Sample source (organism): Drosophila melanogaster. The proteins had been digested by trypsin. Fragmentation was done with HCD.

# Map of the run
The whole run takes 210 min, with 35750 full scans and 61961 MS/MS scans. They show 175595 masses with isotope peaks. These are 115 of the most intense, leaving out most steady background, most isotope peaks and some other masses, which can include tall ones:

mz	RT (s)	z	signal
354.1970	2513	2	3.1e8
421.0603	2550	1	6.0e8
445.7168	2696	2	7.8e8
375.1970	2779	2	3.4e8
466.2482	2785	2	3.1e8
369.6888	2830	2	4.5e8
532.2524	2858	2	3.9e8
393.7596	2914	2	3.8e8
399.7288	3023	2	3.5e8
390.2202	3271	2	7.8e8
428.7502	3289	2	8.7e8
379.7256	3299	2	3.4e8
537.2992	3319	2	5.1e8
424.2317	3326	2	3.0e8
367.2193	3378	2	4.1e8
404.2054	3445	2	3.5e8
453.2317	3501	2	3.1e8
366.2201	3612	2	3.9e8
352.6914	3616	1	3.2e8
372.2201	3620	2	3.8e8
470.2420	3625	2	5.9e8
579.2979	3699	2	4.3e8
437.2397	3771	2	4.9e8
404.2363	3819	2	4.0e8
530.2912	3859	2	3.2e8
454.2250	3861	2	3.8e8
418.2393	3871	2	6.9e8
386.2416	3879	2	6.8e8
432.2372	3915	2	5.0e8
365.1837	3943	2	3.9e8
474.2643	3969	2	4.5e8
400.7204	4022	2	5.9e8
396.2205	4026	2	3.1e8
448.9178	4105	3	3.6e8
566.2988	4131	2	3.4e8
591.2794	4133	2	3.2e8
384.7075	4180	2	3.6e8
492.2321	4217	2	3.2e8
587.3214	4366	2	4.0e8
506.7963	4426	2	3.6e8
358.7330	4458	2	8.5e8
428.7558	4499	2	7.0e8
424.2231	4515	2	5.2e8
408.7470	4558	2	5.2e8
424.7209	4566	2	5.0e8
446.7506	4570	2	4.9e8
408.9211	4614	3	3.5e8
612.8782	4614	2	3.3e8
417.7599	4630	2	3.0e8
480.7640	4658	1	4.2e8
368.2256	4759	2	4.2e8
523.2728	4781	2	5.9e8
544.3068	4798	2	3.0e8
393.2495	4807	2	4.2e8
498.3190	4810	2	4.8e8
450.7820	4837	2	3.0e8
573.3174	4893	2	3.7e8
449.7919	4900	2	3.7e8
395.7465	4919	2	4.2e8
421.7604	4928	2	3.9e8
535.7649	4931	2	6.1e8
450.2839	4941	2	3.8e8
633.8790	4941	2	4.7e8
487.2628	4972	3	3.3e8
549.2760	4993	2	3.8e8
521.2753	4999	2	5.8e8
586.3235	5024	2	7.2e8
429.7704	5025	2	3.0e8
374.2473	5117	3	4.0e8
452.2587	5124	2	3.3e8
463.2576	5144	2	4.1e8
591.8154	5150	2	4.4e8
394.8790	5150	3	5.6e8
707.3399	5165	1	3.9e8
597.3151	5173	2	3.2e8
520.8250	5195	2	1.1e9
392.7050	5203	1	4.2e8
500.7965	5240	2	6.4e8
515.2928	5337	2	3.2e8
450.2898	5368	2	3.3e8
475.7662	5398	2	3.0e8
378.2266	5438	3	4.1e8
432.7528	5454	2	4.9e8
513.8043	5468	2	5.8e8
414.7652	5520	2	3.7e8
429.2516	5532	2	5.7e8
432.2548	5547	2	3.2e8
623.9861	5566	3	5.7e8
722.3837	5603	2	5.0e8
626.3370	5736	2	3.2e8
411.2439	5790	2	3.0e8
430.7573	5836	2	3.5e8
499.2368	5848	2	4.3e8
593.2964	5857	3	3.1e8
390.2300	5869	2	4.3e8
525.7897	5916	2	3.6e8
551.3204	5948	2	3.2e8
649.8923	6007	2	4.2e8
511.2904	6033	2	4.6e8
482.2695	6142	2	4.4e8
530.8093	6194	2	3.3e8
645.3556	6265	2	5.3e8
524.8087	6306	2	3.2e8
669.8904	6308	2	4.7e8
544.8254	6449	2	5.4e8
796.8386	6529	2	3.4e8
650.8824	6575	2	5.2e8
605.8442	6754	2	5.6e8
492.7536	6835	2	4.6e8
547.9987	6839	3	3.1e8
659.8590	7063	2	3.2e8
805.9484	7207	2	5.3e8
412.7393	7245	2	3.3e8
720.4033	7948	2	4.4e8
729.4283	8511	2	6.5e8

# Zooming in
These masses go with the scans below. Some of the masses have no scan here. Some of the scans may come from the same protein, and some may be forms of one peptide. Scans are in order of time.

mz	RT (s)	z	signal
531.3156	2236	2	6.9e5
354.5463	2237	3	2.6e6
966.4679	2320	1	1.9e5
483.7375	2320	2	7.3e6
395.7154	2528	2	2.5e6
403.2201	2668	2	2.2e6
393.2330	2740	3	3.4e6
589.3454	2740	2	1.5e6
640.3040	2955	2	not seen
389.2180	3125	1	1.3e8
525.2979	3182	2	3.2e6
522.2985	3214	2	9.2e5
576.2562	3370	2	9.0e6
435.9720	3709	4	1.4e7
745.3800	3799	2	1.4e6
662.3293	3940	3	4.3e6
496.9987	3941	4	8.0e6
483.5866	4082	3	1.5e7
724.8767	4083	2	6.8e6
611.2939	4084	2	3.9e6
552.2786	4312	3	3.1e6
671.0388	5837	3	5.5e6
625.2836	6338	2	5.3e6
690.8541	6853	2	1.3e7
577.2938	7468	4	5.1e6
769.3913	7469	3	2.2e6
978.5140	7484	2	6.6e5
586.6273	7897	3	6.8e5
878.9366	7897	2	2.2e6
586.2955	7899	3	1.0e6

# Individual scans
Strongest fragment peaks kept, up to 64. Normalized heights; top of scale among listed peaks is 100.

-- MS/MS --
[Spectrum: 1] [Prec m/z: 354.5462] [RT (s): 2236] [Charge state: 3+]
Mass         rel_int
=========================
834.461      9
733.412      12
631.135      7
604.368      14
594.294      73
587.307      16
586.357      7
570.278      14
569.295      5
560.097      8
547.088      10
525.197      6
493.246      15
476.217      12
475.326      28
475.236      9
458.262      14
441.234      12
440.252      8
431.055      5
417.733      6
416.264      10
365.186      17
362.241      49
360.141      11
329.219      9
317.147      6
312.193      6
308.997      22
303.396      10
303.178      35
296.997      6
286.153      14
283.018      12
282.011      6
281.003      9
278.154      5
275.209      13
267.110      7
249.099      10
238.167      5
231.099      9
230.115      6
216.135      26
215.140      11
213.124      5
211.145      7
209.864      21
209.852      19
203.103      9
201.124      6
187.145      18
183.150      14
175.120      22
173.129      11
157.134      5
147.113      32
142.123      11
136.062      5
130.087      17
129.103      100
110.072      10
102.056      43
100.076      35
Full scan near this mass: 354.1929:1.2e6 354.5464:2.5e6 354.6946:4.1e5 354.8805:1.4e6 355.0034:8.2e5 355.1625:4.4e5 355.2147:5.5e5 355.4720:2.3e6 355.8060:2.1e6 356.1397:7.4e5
Marked peaks: y1 +K at 147.113, y2 +K at 275.209, y3 +S at 362.241, y4 +L at 475.326, y4^2+ at 238.167, y5 +E at 604.368, y6 +E at 733.412, y7 +T at 834.461, y7^2+ at 417.733, b3 +KVT at 329.219, b4 +E at 458.262, b5 +E at 587.307, y1-18 at 129.103, y1-17 at 130.087, y5-18 at 586.357, b2-17 at 211.145, b3-17 at 312.193, b4-18 at 440.252, b4-17 at 441.234, b5-18 at 569.295, b5-17 at 570.278, internal-TEE at 360.141, Imm-E at 102.056
Ranked matches:
- KVTEELSKK - 0.99
From: Mitochondrial import inner membrane translocase subunit TIM44 (CG11779, Q8IHE3)

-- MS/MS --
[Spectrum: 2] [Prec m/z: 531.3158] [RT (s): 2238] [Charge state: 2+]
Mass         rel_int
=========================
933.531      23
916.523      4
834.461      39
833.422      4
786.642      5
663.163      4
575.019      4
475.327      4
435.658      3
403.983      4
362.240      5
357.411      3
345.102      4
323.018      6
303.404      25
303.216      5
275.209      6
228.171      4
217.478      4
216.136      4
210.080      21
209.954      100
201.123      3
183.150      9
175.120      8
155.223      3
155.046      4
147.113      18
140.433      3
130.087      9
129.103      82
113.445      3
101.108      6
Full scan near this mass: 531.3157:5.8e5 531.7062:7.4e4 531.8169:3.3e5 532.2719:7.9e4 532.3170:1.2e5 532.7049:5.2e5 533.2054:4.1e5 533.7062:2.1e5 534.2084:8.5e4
The same neutral mass as scan 1, in a different charge state and at about the same time. Recurring here: scan 1's y1, y2, y3, y4 and y7.
Marked peaks: y1 +K at 147.113, y2 +K at 275.209, y3 +S at 362.240, y4 +L at 475.327, y7 +TEE at 834.461, y8 +V at 933.531, b2 +KV at 228.171, y1-18 at 129.103, y1-17 at 130.087, a1 at 101.108
Ranked matches:
- KVTEELSKK - 0.99
From: Mitochondrial import inner membrane translocase subunit TIM44 (CG11779, Q8IHE3)

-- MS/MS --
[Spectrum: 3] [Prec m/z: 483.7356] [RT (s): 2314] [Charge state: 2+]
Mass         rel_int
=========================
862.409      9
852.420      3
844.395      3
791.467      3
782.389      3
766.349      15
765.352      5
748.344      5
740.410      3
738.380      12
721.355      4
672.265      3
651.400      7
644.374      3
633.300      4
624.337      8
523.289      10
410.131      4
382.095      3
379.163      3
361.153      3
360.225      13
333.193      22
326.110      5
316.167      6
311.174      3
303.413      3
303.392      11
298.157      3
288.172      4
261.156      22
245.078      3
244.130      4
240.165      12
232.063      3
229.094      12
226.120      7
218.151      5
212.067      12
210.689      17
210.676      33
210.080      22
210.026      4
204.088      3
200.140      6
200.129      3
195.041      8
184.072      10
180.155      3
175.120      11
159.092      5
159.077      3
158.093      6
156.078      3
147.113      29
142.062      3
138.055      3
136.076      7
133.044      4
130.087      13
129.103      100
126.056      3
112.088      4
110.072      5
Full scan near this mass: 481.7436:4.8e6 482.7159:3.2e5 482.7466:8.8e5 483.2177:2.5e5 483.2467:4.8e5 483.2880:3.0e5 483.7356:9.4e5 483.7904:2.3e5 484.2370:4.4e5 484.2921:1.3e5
Marked peaks: y1 +K at 147.113, y2 +N at 261.156, y3 +V at 360.225, y4 +Y at 523.289, y5 +T at 624.337, y6 +N at 738.380, y7 +N at 852.420, b2 +NN at 229.094, y1-18 at 129.103, y1-17 at 130.087, y2-17 at 244.130, y6-17 at 721.355, b2-17 at 212.067, b3-17 at 326.110, internal-NTY-18 at 361.153, internal-NTY at 379.163, Imm-Y at 136.076
Ranked matches:
- NNNTYVNK - 0.99
From: Mitochondrial import inner membrane translocase subunit TIM44 (CG11779, Q8IHE3)

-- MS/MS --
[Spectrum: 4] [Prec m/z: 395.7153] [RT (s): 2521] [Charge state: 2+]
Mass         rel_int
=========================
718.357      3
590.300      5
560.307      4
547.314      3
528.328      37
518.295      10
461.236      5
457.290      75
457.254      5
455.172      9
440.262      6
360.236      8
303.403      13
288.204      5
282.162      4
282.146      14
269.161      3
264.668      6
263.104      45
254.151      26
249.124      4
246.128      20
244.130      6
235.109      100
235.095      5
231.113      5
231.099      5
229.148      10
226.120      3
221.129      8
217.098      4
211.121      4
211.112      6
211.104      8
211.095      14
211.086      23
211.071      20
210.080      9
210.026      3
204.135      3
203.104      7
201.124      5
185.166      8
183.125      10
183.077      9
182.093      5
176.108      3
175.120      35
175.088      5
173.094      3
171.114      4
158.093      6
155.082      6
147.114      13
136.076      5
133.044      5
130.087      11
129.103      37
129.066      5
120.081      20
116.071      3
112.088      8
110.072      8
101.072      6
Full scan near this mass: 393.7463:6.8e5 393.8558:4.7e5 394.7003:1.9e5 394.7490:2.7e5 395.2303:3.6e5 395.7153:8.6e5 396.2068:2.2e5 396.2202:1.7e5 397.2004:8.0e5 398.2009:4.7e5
Marked peaks: y1 +R at 175.120, y3 +GK at 360.236, y4 +P at 457.290, y4^2+ at 229.148, y5 +A at 528.328, y5^2+ at 264.668, b2 +DF at 263.104, y1-17 at 158.093, y4-17 at 440.262, a2 at 235.109, internal-PG at 155.082, internal-APG at 226.120, Imm-R-17 at 112.088, Imm-F at 120.081
Ranked matches:
- DFAPGKR - 0.85
From: 2-hydroxyacyl-CoA lyase (Hacl, Q7K3B7)

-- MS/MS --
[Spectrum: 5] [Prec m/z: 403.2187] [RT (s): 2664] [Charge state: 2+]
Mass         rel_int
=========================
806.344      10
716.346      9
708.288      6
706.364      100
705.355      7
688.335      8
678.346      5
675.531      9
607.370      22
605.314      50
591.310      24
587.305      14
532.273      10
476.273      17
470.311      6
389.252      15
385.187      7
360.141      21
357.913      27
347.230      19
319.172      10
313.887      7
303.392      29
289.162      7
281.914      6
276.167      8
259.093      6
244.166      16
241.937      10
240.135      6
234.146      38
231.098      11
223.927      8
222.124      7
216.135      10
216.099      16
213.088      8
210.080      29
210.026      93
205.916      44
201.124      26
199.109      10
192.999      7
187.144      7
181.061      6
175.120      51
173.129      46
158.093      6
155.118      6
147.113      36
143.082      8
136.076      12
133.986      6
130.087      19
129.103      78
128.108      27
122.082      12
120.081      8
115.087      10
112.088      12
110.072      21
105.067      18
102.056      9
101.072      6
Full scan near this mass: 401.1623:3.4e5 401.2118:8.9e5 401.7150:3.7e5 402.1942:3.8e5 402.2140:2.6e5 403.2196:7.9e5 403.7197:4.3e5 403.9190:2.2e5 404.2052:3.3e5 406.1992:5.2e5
Marked peaks: y1 +K at 147.113, y2 +S at 234.146, y3 +L at 347.230, y4 +E at 476.273, y5 +E at 605.314, y6 +T at 706.364, b2 +VT at 201.124, y1-18 at 129.103, y1-17 at 130.087, y2-18 at 216.135, y5-18 at 587.305, a2 at 173.129, internal-TEE at 360.141, Imm-E at 102.056
Ranked matches:
- VTEELSK - 0.90
From: Mitochondrial import inner membrane translocase subunit TIM44 (CG11779, Q8IHE3)

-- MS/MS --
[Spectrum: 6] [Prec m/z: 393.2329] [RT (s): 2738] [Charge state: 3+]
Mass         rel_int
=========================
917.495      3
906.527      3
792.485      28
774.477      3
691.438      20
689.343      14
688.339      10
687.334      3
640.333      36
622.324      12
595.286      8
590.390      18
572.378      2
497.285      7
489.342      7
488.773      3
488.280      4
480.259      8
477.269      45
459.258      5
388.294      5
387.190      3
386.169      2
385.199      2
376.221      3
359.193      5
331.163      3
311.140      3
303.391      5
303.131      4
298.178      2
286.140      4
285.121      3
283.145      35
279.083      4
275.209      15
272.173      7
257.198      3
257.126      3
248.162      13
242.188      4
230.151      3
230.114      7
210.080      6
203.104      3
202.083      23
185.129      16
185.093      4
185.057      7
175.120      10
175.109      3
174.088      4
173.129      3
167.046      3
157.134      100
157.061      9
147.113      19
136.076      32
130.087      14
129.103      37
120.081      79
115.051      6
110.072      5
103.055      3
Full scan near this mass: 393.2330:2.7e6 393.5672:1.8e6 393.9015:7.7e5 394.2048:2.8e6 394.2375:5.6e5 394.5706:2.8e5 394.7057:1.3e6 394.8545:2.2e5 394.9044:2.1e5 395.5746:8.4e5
Marked peaks: y1 +K at 147.113, y2 +K at 275.209, y3 +I at 388.294, y4 +T at 489.342, y5 +T at 590.390, y6 +T at 691.438, y7 +T at 792.485, y8 +N at 906.527, y9^2+ +S at 497.285, b2 +AI at 185.129, b7 at 689.343, y1-18 at 129.103, y1-17 at 130.087, y2-18 at 257.198, y5-18 at 572.378, y7-18 at 774.477, y9-18^2+ at 488.280, y9-17^2+ at 488.773, a2 at 157.134, internal-SNT-18 at 285.121, internal-SNT at 303.131
Ranked matches:
- AISNTTTTIKK - 0.99
From: Mitochondrial import inner membrane translocase subunit TIM44 (CG11779, Q8IHE3)

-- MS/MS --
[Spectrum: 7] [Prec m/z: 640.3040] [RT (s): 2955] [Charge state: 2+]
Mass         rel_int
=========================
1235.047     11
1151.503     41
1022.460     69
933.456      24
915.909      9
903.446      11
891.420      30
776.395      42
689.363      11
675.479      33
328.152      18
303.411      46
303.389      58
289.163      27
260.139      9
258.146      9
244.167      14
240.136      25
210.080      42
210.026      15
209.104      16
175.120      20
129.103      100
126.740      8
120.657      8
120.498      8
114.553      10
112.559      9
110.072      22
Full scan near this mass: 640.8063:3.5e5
Marked peaks: y1 +R at 175.120, y2 +N at 289.163, y6 at 689.363, y7 +S at 776.395, y8 +D at 891.420, y9 +M at 1022.460, y10 +E at 1151.503, b2 +KE at 258.146, b2-18 at 240.136
Ranked matches:
- KEMDSASIENR - 0.99
From: Mitochondrial import inner membrane translocase subunit TIM44 (CG11779, Q8IHE3)

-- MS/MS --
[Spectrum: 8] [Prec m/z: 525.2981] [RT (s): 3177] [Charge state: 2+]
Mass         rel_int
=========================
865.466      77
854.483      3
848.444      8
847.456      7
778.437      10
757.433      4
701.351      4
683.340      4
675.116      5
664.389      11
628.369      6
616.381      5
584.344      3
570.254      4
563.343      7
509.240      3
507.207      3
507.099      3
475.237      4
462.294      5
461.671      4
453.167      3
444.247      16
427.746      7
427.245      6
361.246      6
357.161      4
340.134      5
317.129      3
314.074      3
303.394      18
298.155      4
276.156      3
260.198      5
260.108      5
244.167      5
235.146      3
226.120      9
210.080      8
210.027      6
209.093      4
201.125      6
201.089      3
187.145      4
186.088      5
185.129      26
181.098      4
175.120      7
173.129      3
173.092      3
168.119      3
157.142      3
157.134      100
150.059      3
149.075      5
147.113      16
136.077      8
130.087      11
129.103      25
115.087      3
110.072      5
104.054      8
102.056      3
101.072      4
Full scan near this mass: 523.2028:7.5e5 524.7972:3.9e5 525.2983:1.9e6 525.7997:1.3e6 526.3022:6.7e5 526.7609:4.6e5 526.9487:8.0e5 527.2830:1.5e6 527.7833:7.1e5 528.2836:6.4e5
Relative to scan 6, the neutral mass is about 128.10 Da lighter. The peaks in common include that scan's b2 and y1. Moved by the same mass: that scan's y3 to 260.198 (y2 here), y4 to 361.246 (y3 here), y5 to 462.294 (y4 here), y6 to 563.343 (y5 here), y7 to 664.389 (y6 here).
Marked peaks: y1 +K at 147.113, y2 +I at 260.198, y3 +T at 361.246, y4 +T at 462.294, y5 +T at 563.343, y6 +T at 664.389, y7 +N at 778.437, y8 +S at 865.466, b2 +AI at 185.129, y1-18 at 129.103, y1-17 at 130.087, y8-18 at 847.456, y8-17 at 848.444, a2 at 157.134, a3 at 244.167, internal-IS-28 at 173.129, internal-IS at 201.125
Ranked matches:
- AISNTTTTIK - 0.99
From: Mitochondrial import inner membrane translocase subunit TIM44 (CG11779, Q8IHE3)

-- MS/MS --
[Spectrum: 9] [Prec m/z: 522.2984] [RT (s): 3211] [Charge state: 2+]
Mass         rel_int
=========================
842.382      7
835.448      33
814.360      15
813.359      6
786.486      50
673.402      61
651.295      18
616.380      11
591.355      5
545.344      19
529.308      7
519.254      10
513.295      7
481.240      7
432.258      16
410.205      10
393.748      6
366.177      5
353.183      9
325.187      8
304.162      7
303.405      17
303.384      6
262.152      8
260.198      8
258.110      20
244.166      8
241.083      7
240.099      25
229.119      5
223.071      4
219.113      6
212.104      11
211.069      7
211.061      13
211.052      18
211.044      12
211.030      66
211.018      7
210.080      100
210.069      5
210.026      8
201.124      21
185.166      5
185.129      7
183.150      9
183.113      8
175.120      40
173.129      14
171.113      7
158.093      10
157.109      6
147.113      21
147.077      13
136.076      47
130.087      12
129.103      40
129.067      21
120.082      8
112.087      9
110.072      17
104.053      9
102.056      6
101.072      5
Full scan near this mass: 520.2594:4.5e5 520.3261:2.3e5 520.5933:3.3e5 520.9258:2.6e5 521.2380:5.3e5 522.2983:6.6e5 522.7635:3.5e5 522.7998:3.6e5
Marked peaks: y1 +R at 175.120, y2 +E at 304.162, y3 +K at 432.258, y4 +I at 545.344, y5 +A at 616.380, y6 +G at 673.402, y7 +L at 786.486, y7^2+ at 393.748, b2 +EQ at 258.110, y1-18 at 157.109, y1-17 at 158.093, b2-18 at 240.099, b2-17 at 241.083, b3-18 at 353.183, b4-18 at 410.205, b5-18 at 481.240, a1 at 102.056, p-18^2+ at 513.295, Imm-Q at 101.072, Imm-R-17 at 112.087
Ranked matches:
- EQLGAIKER - 0.99
From: Mitochondrial import inner membrane translocase subunit TIM44 (CG11779, Q8IHE3)

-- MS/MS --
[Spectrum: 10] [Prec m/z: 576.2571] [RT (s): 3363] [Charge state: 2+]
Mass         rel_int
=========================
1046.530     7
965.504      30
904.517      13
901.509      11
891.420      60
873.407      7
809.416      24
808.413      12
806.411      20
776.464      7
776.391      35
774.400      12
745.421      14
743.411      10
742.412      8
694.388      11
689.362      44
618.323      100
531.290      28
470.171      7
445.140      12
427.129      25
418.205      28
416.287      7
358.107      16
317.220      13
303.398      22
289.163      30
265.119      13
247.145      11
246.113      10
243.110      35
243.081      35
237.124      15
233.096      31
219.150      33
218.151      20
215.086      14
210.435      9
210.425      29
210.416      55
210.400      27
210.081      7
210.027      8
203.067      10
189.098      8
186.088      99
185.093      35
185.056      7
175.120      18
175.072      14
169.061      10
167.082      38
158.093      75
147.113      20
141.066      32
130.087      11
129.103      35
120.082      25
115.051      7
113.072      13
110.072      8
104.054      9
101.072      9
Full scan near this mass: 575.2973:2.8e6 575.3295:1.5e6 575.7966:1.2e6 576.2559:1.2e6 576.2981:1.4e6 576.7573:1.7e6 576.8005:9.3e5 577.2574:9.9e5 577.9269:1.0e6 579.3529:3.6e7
Relative to scan 7, this peptide measures about 128.09 Da lighter. Shared peaks include that scan's y1, y2, y6, y7 and y8.
Marked peaks: y1 +R at 175.120, y2 +N at 289.163, y3 +E at 418.205, y4 +I at 531.290, y5 +S at 618.323, y6 +A at 689.362, y7 +S at 776.391, y8 +D at 891.420, y1-17 at 158.093, y8-18 at 873.407, b2-18 at 243.081, b3-18 at 358.107, b4-18 at 445.140, a2 at 233.096, Imm-M at 104.054
Ranked matches:
- EMDSASIENR - 0.99
From: Mitochondrial import inner membrane translocase subunit TIM44 (CG11779, Q8IHE3)

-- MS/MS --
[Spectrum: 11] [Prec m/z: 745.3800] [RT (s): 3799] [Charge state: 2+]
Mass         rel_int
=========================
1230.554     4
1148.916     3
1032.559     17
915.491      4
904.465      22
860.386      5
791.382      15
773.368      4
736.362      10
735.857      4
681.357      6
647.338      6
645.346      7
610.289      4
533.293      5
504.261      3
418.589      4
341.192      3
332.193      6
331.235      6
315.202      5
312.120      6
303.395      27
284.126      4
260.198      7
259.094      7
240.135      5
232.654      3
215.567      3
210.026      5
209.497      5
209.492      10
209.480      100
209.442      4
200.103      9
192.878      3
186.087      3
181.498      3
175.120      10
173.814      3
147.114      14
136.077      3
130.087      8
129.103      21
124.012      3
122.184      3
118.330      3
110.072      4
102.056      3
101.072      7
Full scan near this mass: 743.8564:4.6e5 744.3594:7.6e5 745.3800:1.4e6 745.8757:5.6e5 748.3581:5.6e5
Marked peaks: y1 +K at 147.114, y2 +L at 260.198, y3 +A at 331.235, y5 +SD at 533.293, y7 +EE at 791.382, y8 +L at 904.465, y9 +K at 1032.559, b2 +EE at 259.094, b11 at 1230.554, y1-18 at 129.103, y1-17 at 130.087, y7-18 at 773.368, b3-18 at 312.120, b6-18 at 681.357, a1 at 102.056, Imm-Q at 101.072
Ranked matches:
- EEAQKLEESDALK - 0.99
From: Mitochondrial import inner membrane translocase subunit TIM44 (CG11779, Q8IHE3)

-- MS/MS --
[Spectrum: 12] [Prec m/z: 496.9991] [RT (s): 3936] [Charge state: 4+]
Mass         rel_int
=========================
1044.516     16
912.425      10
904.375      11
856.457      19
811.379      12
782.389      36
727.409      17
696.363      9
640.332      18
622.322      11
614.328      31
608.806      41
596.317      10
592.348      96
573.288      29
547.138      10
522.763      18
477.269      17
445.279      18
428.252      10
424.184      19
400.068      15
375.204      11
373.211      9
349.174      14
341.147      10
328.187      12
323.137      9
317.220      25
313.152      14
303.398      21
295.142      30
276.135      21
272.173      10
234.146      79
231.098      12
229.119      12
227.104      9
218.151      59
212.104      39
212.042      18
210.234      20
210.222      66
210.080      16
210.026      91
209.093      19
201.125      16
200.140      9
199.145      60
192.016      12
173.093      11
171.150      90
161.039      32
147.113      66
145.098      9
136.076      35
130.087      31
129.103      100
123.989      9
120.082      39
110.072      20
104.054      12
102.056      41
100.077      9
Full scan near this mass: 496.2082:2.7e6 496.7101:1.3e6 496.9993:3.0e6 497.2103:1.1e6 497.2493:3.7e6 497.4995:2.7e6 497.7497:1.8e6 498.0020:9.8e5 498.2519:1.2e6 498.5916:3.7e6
Marked peaks: y1 +K at 147.113, y2 +S at 234.146, y3 +D at 349.174, y4 +K at 477.269, y5 +H at 614.328, y6 +L at 727.409, y7 +E at 856.457, y9 +GM at 1044.516, y9^2+ at 522.763, y10^2+ +T at 573.288, y11^2+ +A at 608.806, b2 +VV at 199.145, b3 +E at 328.187, b6 +PNT at 640.332, y1-18 at 129.103, y1-17 at 130.087, y5-18 at 596.317, b6-18 at 622.322, a2 at 171.150, internal-PNT-18 at 295.142, internal-PNT at 313.152, internal-EPN-18 at 323.137, internal-EPN at 341.147, Imm-E at 102.056, Imm-M at 104.054, Imm-H at 110.072
Ranked matches:
- VVEPNTEATGMELHKDSK - 0.99
From: Mitochondrial import inner membrane translocase subunit TIM44 (CG11779, Q8IHE3)

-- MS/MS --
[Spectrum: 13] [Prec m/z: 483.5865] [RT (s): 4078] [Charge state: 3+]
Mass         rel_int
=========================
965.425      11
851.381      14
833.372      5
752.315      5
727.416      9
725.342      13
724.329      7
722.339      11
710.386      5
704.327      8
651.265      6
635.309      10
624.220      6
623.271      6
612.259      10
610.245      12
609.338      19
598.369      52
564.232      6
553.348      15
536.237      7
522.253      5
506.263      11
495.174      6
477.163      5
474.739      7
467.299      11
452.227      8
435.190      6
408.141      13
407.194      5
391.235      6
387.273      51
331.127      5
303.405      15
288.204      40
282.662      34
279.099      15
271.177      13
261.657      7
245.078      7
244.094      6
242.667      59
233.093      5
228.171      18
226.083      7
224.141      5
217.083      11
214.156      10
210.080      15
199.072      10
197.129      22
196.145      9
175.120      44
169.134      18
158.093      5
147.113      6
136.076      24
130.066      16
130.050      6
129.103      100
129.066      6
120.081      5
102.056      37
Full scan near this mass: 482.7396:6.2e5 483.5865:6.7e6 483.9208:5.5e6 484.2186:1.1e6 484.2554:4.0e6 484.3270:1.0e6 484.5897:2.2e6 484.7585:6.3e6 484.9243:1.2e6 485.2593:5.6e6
Marked peaks: y1 +R at 175.120, y2 +I at 288.204, y3 +V at 387.273, y4^2+ +P at 242.667, y5 +N at 598.369, y6 +E at 727.416, b2 +VK at 228.171, b3 +Y at 391.235, b4 +D at 506.263, b5 +E at 635.309, b6 +S at 722.339, b7 +E at 851.381, b8 +N at 965.425, y1-17 at 158.093, y2-17 at 271.177, y4-17 at 467.299, y6-17 at 710.386, b6-18 at 704.327, b7-18 at 833.372, internal-PV-28 at 169.134, internal-PV at 197.129, internal-ES-18 at 199.072, internal-ES at 217.083, internal-EN-18 at 226.083, internal-EN at 244.094, internal-DE at 245.078, internal-YD at 279.099, internal-SEN at 331.127, internal-KYD at 407.194, internal-YDE at 408.141, internal-YDES at 495.174, internal-KYDE at 536.237, Imm-E at 102.056, Imm-Y at 136.076
Ranked matches:
- VKYDESENPVIR - 0.98
From: Mitochondrial import inner membrane translocase subunit TIM44 (CG11779, Q8IHE3)

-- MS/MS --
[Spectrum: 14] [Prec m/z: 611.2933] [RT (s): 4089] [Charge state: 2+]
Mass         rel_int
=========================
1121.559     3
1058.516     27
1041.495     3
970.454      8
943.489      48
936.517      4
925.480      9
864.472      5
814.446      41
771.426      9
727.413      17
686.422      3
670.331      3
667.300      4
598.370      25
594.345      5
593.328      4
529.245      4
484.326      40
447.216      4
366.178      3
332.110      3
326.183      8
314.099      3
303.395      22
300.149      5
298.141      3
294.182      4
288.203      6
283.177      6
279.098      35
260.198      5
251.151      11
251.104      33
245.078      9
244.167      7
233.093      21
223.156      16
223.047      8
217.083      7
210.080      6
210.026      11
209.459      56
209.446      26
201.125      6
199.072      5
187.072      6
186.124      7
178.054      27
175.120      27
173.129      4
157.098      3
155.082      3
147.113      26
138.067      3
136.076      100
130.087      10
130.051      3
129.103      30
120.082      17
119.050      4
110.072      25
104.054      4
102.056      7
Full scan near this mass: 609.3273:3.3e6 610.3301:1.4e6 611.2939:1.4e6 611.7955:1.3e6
Relative to scan 13, the neutral mass is about 227.17 Da lighter. Shared peaks include that scan's y1, y2, y5 and y6. Shifted by that mass: that scan's b4 to 279.098 (b2 here).
Marked peaks: y1 +R at 175.120, y2 +I at 288.203, y4 +PV at 484.326, y5 +N at 598.370, y6 +E at 727.413, y7 +S at 814.446, y8 +E at 943.489, y9 +D at 1058.516, b2 +YD at 279.098, y8-18 at 925.480, y9-17 at 1041.495, a2 at 251.104, internal-ES-18 at 199.072, internal-ES at 217.083, internal-DE at 245.078, internal-DES-18 at 314.099, internal-DES at 332.110, Imm-E at 102.056, Imm-Y at 136.076
Ranked matches:
- YDESENPVIR - 0.99
From: Mitochondrial import inner membrane translocase subunit TIM44 (CG11779, Q8IHE3)

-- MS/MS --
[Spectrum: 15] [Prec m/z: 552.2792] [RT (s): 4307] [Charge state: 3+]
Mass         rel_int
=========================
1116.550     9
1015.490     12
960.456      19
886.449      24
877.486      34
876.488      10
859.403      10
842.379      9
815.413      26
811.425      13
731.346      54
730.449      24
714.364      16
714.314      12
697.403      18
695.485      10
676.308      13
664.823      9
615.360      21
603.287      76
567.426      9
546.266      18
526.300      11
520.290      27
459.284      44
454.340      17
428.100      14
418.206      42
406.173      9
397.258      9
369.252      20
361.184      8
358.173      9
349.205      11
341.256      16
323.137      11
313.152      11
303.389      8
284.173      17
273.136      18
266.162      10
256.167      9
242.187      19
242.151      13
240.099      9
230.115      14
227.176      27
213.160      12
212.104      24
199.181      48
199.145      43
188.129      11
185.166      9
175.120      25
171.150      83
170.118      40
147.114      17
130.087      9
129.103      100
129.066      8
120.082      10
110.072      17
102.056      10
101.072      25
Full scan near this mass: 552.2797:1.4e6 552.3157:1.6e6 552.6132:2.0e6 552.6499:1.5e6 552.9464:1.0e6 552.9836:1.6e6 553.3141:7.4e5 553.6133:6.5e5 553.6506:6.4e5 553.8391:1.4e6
Against scan 12, this peptide measures about 330.15 Da lighter. The peaks in common include that scan's b2 and y1. Moved by the same mass: that scan's y5 to 284.173 (y2 here), y6 to 397.258 (y3 here), y7 to 526.300 (y4 here), y9 to 714.364 (y6 here).
Marked peaks: y1 +K at 147.114, y2 +H at 284.173, y3 +L at 397.258, y4 +E at 526.300, y6 +GM at 714.364, y7 +T at 815.413, y8 +A at 886.449, y9 +E at 1015.490, y10 +T at 1116.550, b2 +VV at 199.145, y1-18 at 129.103, y1-17 at 130.087, y2-18 at 266.162, a2 at 171.150, internal-ATG-18 at 212.104, internal-ATG at 230.115, internal-PNT at 313.152, Imm-E at 102.056, Imm-H at 110.072
Ranked matches:
- VVEPNTEATGMELHK - 0.99
From: Mitochondrial import inner membrane translocase subunit TIM44 (CG11779, Q8IHE3)
Apparently also in the isolation window: IKVLLQTQQGQGGER, charge 3, m/z 552.32; its peaks: y1 at 175.120, b2 at 242.187, b3 at 341.256, y3 at 361.184, y4 at 418.206, b4 at 454.340, y5 at 546.266, b5 at 567.426, y6 at 603.287, b6 at 695.485, y7 at 731.346, y8 at 859.403, y9 at 960.456

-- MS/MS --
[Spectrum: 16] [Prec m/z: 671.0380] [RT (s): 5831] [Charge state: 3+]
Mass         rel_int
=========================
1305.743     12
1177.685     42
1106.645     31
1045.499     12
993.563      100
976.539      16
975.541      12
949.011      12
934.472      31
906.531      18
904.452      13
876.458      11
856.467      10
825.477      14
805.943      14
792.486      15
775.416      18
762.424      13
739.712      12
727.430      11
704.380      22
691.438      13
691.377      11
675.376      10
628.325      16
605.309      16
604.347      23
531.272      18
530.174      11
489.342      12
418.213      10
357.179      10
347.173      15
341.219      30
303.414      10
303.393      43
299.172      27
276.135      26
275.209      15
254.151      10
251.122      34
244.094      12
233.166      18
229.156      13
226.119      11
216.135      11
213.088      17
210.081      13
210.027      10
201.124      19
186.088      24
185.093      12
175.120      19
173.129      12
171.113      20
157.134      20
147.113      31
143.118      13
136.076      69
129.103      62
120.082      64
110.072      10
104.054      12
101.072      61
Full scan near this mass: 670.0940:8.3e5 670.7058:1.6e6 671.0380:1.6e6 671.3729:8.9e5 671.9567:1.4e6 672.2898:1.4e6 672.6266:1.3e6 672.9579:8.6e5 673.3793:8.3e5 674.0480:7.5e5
Marked peaks: y1 +K at 147.113, y2 +K at 275.209, y4 +TI at 489.342, y6 +TT at 691.438, y7 +T at 792.486, y8 +N at 906.531, y9 +S at 993.563, y10 +I at 1106.645, y11 +A at 1177.685, y12 +Q at 1305.743, y14^2+ +AF at 762.424, y15^2+ +S at 805.943, y16^2+ +T at 856.467, y18^2+ +GQ at 949.011, b2 +LG at 171.113, b3 +Q at 299.172, b9 at 904.452, y1-18 at 129.103, y9-17 at 976.539, a2 at 143.118, a9 at 876.458, internal-AFQ at 347.173, internal-AFQA at 418.213, Imm-Q at 101.072, Imm-F at 120.082
Ranked matches:
- LGQTSAFQAISNTTTTIKK selected as M+1 - 0.99
From: Mitochondrial import inner membrane translocase subunit TIM44 (CG11779, Q8IHE3)

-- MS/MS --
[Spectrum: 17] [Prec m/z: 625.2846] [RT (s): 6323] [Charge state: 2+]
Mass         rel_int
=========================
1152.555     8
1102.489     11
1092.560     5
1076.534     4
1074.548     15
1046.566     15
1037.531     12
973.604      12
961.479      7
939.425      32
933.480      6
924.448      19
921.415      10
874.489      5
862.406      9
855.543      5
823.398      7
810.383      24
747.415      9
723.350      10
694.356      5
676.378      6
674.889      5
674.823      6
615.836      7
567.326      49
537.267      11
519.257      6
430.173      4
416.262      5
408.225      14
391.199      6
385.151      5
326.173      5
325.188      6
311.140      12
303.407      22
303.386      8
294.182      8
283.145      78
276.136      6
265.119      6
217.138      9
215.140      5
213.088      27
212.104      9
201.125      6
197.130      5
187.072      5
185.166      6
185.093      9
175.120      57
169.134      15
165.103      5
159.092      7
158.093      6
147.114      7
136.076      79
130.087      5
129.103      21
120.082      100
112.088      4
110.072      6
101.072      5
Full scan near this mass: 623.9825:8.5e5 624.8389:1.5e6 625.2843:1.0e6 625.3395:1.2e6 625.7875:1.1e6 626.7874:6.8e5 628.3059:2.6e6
Marked peaks: y1 +K at 147.114, y2 +F at 294.182, y3 +N at 408.225, y4 +E at 537.267, y5 +W at 723.350, y6 +S at 810.383, y7 +E at 939.425, y8 +Y at 1102.489, b2 +FY at 311.140, y1-18 at 129.103, y1-17 at 130.087, y3-17 at 391.199, y4-18 at 519.257, y7-18 at 921.415, a2 at 283.145, internal-WEN at 430.173, Imm-F at 120.082, Imm-Y at 136.076, Imm-W at 159.092
Ranked matches:
- FYESWENFK - 0.99
From: Mitochondrial import inner membrane translocase subunit TIM44 (CG11779, Q8IHE3)

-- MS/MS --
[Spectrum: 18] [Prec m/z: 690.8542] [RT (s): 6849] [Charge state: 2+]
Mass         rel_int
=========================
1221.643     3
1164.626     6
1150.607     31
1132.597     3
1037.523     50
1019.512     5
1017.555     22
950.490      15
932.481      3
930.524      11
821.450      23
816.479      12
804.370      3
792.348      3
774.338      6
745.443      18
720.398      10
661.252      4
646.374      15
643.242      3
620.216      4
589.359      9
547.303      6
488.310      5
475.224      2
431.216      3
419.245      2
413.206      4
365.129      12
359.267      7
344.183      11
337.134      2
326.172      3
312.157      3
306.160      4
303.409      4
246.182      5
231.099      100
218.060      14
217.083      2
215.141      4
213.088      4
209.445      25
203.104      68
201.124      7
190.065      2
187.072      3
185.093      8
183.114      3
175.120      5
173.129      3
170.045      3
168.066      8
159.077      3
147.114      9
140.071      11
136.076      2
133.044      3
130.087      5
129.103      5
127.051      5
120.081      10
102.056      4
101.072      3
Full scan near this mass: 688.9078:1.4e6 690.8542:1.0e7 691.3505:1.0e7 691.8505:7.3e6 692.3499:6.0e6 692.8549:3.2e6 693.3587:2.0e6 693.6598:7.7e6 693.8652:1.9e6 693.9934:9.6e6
Marked peaks: y1 +K at 147.114, y2 +V at 246.182, y3 +L at 359.267, y4 +E at 488.310, y5 +T at 589.359, y6 +M at 720.398, y7 +T at 821.450, y8 +E at 950.490, y9 +S at 1037.523, y10 +L at 1150.607, b2 +TE at 231.099, b3 +L at 344.183, b4 +S at 431.216, b7 +ETM at 792.348, y1-18 at 129.103, y1-17 at 130.087, y8-18 at 932.481, y9-18 at 1019.512, y10-18 at 1132.597, b2-18 at 213.088, b3-18 at 326.172, b4-18 at 413.206, b7-18 at 774.338, a2 at 203.104, internal-LS-28 at 173.129, internal-LS-18 at 183.114, internal-LS at 201.124, internal-SE at 217.083, internal-MTEL at 475.224, Imm-E at 102.056
Ranked matches:
- TELSETMTELVK - 0.99
From: Mitochondrial import inner membrane translocase subunit TIM44 (CG11779, Q8IHE3)

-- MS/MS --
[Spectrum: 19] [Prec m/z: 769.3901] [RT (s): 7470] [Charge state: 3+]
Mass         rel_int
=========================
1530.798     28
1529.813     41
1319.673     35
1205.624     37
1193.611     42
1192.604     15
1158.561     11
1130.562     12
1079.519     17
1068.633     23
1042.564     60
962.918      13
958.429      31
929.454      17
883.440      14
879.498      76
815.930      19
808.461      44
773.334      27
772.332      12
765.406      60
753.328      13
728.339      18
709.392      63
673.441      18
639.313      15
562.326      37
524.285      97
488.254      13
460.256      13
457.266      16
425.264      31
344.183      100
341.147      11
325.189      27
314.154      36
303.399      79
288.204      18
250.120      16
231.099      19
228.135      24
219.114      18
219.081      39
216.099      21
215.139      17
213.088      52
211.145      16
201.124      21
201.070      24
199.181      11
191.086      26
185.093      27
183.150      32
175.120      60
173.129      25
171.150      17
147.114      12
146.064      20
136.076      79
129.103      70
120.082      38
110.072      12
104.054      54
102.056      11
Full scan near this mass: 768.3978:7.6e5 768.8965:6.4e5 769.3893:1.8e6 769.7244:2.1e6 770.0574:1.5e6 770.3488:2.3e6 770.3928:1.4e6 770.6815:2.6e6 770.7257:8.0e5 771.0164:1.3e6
Marked peaks: y1 +R at 175.120, y2 +L at 288.204, y3 +H at 425.264, y4 +H at 562.326, y5 +F at 709.392, y6 +V at 808.461, y7 +A at 879.498, y8 +Y at 1042.564, y9 +Y at 1205.624, y10 +N at 1319.673, y12 +PL at 1529.813, y12^2+ at 765.406, y13^2+ +T at 815.930, b2 +MS at 219.081, b2-18 at 201.070, b3-18 at 314.154, a2 at 191.086, internal-SL-28 at 173.129, internal-PL-28 at 183.150, internal-SL at 201.124, internal-PL at 211.145, internal-TE-18 at 213.088, internal-NT at 216.099, internal-LN at 228.135, internal-TE at 231.099, internal-PLN at 325.189, internal-PLNY at 488.254, Imm-E at 102.056, Imm-M at 104.054, Imm-H at 110.072, Imm-F at 120.082, Imm-Y at 136.076
Ranked matches:
- MSLNTETPLNYYAVFHHLR - 0.99
From: 2-hydroxyacyl-CoA lyase (Hacl, Q7K3B7)

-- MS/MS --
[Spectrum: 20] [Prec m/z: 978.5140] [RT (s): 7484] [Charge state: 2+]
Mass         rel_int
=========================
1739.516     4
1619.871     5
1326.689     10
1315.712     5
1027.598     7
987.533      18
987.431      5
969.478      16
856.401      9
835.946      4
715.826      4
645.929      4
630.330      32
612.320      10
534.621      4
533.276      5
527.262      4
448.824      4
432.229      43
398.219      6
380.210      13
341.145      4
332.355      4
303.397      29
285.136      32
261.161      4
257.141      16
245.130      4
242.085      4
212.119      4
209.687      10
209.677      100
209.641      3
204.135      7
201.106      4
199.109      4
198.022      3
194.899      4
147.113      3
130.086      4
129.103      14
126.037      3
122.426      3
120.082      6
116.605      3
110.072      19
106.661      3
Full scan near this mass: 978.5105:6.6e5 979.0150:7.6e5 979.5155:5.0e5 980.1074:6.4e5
Marked peaks: y1 +K at 147.113, y2 +G at 204.135, y4 +PM at 432.229, y5 +T at 533.276, y6 +P at 630.330, y9 +PFL at 987.533, y12 +TNL at 1315.712, b2 +HF at 285.136, b3 +I at 398.219, b4 +E at 527.262, b7 +NTN at 856.401, b8 +L at 969.478, b11 +PFL at 1326.689, y1-18 at 129.103, y1-17 at 130.086, y6-18 at 612.320, b3-18 at 380.210, a2 at 257.141, internal-PT at 199.109, internal-PF at 245.130, internal-FI at 261.161, Imm-H at 110.072, Imm-F at 120.082
Ranked matches:
- HFIENTNLPFLPTPMGK - 0.99
From: 2-hydroxyacyl-CoA lyase (Hacl, Q7K3B7)

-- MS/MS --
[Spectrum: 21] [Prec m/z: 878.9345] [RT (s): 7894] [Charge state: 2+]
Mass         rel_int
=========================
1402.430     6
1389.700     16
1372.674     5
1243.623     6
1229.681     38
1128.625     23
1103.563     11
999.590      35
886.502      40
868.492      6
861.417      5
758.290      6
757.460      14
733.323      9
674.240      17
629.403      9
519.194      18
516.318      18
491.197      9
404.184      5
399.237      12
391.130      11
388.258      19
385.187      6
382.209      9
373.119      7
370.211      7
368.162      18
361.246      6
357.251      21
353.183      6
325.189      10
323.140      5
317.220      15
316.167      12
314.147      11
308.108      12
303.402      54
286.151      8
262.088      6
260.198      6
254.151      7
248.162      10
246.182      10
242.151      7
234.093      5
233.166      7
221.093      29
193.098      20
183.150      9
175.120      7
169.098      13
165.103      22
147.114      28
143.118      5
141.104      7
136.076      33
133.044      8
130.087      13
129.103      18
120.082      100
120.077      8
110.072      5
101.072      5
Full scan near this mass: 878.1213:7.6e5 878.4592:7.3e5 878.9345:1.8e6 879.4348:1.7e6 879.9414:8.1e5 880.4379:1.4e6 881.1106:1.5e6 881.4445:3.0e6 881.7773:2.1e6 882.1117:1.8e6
Marked peaks: y1 +K at 147.114, y2 +V at 246.182, y3 +A at 317.220, y4 +A at 388.258, y5 +Q at 516.318, y6 +L at 629.403, y7 +Q at 757.460, y8 +E at 886.502, y9 +I at 999.590, y10 +E at 1128.625, y11 +T at 1229.681, y12 +C(cam) at 1389.700, b2 +GY at 221.093, b3 +F at 368.162, b6 +C(cam)TE at 758.290, y1-18 at 129.103, y1-17 at 130.087, y8-18 at 868.492, y12-17 at 1372.674, a2 at 193.098, internal-C(cam)T-28 at 234.093, internal-QL at 242.151, internal-C(cam)T at 262.088, internal-FC(cam) at 308.108, internal-QLQ at 370.211, internal-C(cam)TE-18 at 373.119, internal-C(cam)TE at 391.130, Imm-Q at 101.072, Imm-F at 120.082, Imm-C(cam) at 133.044, Imm-Y at 136.076
Ranked matches:
- GYFC(cam)TEIEQLQAAVK - 0.99
From: 2-hydroxyacyl-CoA lyase (Hacl, Q7K3B7)

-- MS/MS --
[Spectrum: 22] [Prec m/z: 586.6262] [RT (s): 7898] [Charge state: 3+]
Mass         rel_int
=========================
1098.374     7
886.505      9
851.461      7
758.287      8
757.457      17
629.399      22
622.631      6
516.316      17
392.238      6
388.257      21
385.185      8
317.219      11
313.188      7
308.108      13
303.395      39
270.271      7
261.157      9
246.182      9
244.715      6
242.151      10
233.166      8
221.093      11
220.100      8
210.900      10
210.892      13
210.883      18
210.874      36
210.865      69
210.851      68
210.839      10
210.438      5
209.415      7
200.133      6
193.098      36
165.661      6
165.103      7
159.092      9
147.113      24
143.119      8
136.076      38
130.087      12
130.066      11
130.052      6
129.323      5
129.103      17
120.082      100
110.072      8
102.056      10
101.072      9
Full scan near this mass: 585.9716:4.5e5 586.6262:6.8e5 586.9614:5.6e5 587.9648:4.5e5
Marked peaks: y1 +K at 147.113, y2 +V at 246.182, y3 +A at 317.219, y4 +A at 388.257, y5 +Q at 516.316, y6 +L at 629.399, y7 +Q at 757.457, y8 +E at 886.505, b2 +GY at 221.093, b6 at 758.287, y1-18 at 129.103, y1-17 at 130.087, a2 at 193.098, internal-QL at 242.151, internal-FC(cam) at 308.108, internal-LQA at 313.188, Imm-Q at 101.072, Imm-E at 102.056, Imm-F at 120.082, Imm-Y at 136.076
Ranked matches:
- GYFC(cam)TEIEQLQAAVK selected as M+1 - 0.99
From: 2-hydroxyacyl-CoA lyase (Hacl, Q7K3B7)

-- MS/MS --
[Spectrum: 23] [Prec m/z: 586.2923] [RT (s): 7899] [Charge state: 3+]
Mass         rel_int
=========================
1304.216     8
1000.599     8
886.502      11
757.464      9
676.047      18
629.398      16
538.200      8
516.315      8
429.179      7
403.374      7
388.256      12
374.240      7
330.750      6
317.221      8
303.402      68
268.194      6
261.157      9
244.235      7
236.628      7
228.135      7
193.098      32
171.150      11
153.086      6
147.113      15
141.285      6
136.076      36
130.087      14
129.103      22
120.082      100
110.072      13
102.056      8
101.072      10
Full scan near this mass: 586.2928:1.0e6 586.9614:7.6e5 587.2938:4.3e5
The same neutral mass as scan 21, at another charge and at about the same time. Recurring here: scan 21's y1, y3, y4, y5, y6, y7 and y8.
Marked peaks: y1 +K at 147.113, y3 +AV at 317.221, y4 +A at 388.256, y5 +Q at 516.315, y6 +L at 629.398, y7 +Q at 757.464, y8 +E at 886.502, y1-18 at 129.103, y1-17 at 130.087, a2 at 193.098, internal-FC(cam)TE at 538.200, Imm-Q at 101.072, Imm-E at 102.056, Imm-F at 120.082, Imm-Y at 136.076
Ranked matches:
- GYFC(cam)TEIEQLQAAVK - 0.99
From: 2-hydroxyacyl-CoA lyase (Hacl, Q7K3B7)

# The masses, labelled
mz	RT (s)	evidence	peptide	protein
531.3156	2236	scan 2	KVTEELSKK	Mitochondrial import inner membrane translocase subunit TIM44 (Q8IHE3)
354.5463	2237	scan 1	KVTEELSKK	Mitochondrial import inner membrane translocase subunit TIM44 (Q8IHE3)
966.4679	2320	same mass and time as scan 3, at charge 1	NNNTYVNK	Mitochondrial import inner membrane translocase subunit TIM44 (Q8IHE3)
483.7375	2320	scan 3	NNNTYVNK	Mitochondrial import inner membrane translocase subunit TIM44 (Q8IHE3)
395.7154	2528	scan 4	DFAPGKR	Hacl
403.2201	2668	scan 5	VTEELSK	Mitochondrial import inner membrane translocase subunit TIM44 (Q8IHE3)
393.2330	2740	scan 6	AISNTTTTIKK	Mitochondrial import inner membrane translocase subunit TIM44 (Q8IHE3)
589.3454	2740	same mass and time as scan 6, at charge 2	AISNTTTTIKK	Mitochondrial import inner membrane translocase subunit TIM44 (Q8IHE3)
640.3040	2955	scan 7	KEMDSASIENR	Mitochondrial import inner membrane translocase subunit TIM44 (Q8IHE3)
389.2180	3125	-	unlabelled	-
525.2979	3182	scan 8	AISNTTTTIK	Mitochondrial import inner membrane translocase subunit TIM44 (Q8IHE3)
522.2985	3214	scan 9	EQLGAIKER	Mitochondrial import inner membrane translocase subunit TIM44 (Q8IHE3)
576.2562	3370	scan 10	EMDSASIENR	Mitochondrial import inner membrane translocase subunit TIM44 (Q8IHE3)
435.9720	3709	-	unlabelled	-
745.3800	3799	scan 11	EEAQKLEESDALK	Mitochondrial import inner membrane translocase subunit TIM44 (Q8IHE3)
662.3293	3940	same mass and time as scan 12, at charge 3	VVEPNTEATGMELHKDSK	Mitochondrial import inner membrane translocase subunit TIM44 (Q8IHE3)
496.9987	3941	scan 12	VVEPNTEATGMELHKDSK	Mitochondrial import inner membrane translocase subunit TIM44 (Q8IHE3)
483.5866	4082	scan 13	VKYDESENPVIR	Mitochondrial import inner membrane translocase subunit TIM44 (Q8IHE3)
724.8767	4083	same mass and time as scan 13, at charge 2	VKYDESENPVIR	Mitochondrial import inner membrane translocase subunit TIM44 (Q8IHE3)
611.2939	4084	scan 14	YDESENPVIR	Mitochondrial import inner membrane translocase subunit TIM44 (Q8IHE3)
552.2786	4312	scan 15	VVEPNTEATGMELHK	Mitochondrial import inner membrane translocase subunit TIM44 (Q8IHE3)
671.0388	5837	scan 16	LGQTSAFQAISNTTTTIKK selected as M+1	Mitochondrial import inner membrane translocase subunit TIM44 (Q8IHE3)
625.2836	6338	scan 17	FYESWENFK	Mitochondrial import inner membrane translocase subunit TIM44 (Q8IHE3)
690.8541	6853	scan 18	TELSETMTELVK	Mitochondrial import inner membrane translocase subunit TIM44 (Q8IHE3)
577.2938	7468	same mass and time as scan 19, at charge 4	MSLNTETPLNYYAVFHHLR	Hacl
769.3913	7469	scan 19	MSLNTETPLNYYAVFHHLR	Hacl
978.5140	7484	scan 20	HFIENTNLPFLPTPMGK	Hacl
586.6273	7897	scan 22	GYFC(cam)TEIEQLQAAVK selected as M+1	Hacl
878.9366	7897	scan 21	GYFC(cam)TEIEQLQAAVK	Hacl
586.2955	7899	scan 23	GYFC(cam)TEIEQLQAAVK	Hacl

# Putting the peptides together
- Scans 1, 2, 3, 5, 6, 7, 8, 9, 10, 11, 12, 13, 14, 15, 16, 17 and 18: 16 peptides of Mitochondrial import inner membrane translocase subunit TIM44 (CG11779, Q8IHE3). These scans cover residues 99-111, 133-141, 157-165, 180-208, 230-264, 270-281 and 301-312 of its 459 residues.
- Scans 4, 19, 20, 21, 22 and 23: 4 peptides of 2-hydroxyacyl-CoA lyase (Hacl, Q7K3B7). These scans cover residues 225-241, 357-375, 432-438 and 519-533 of its 568 residues.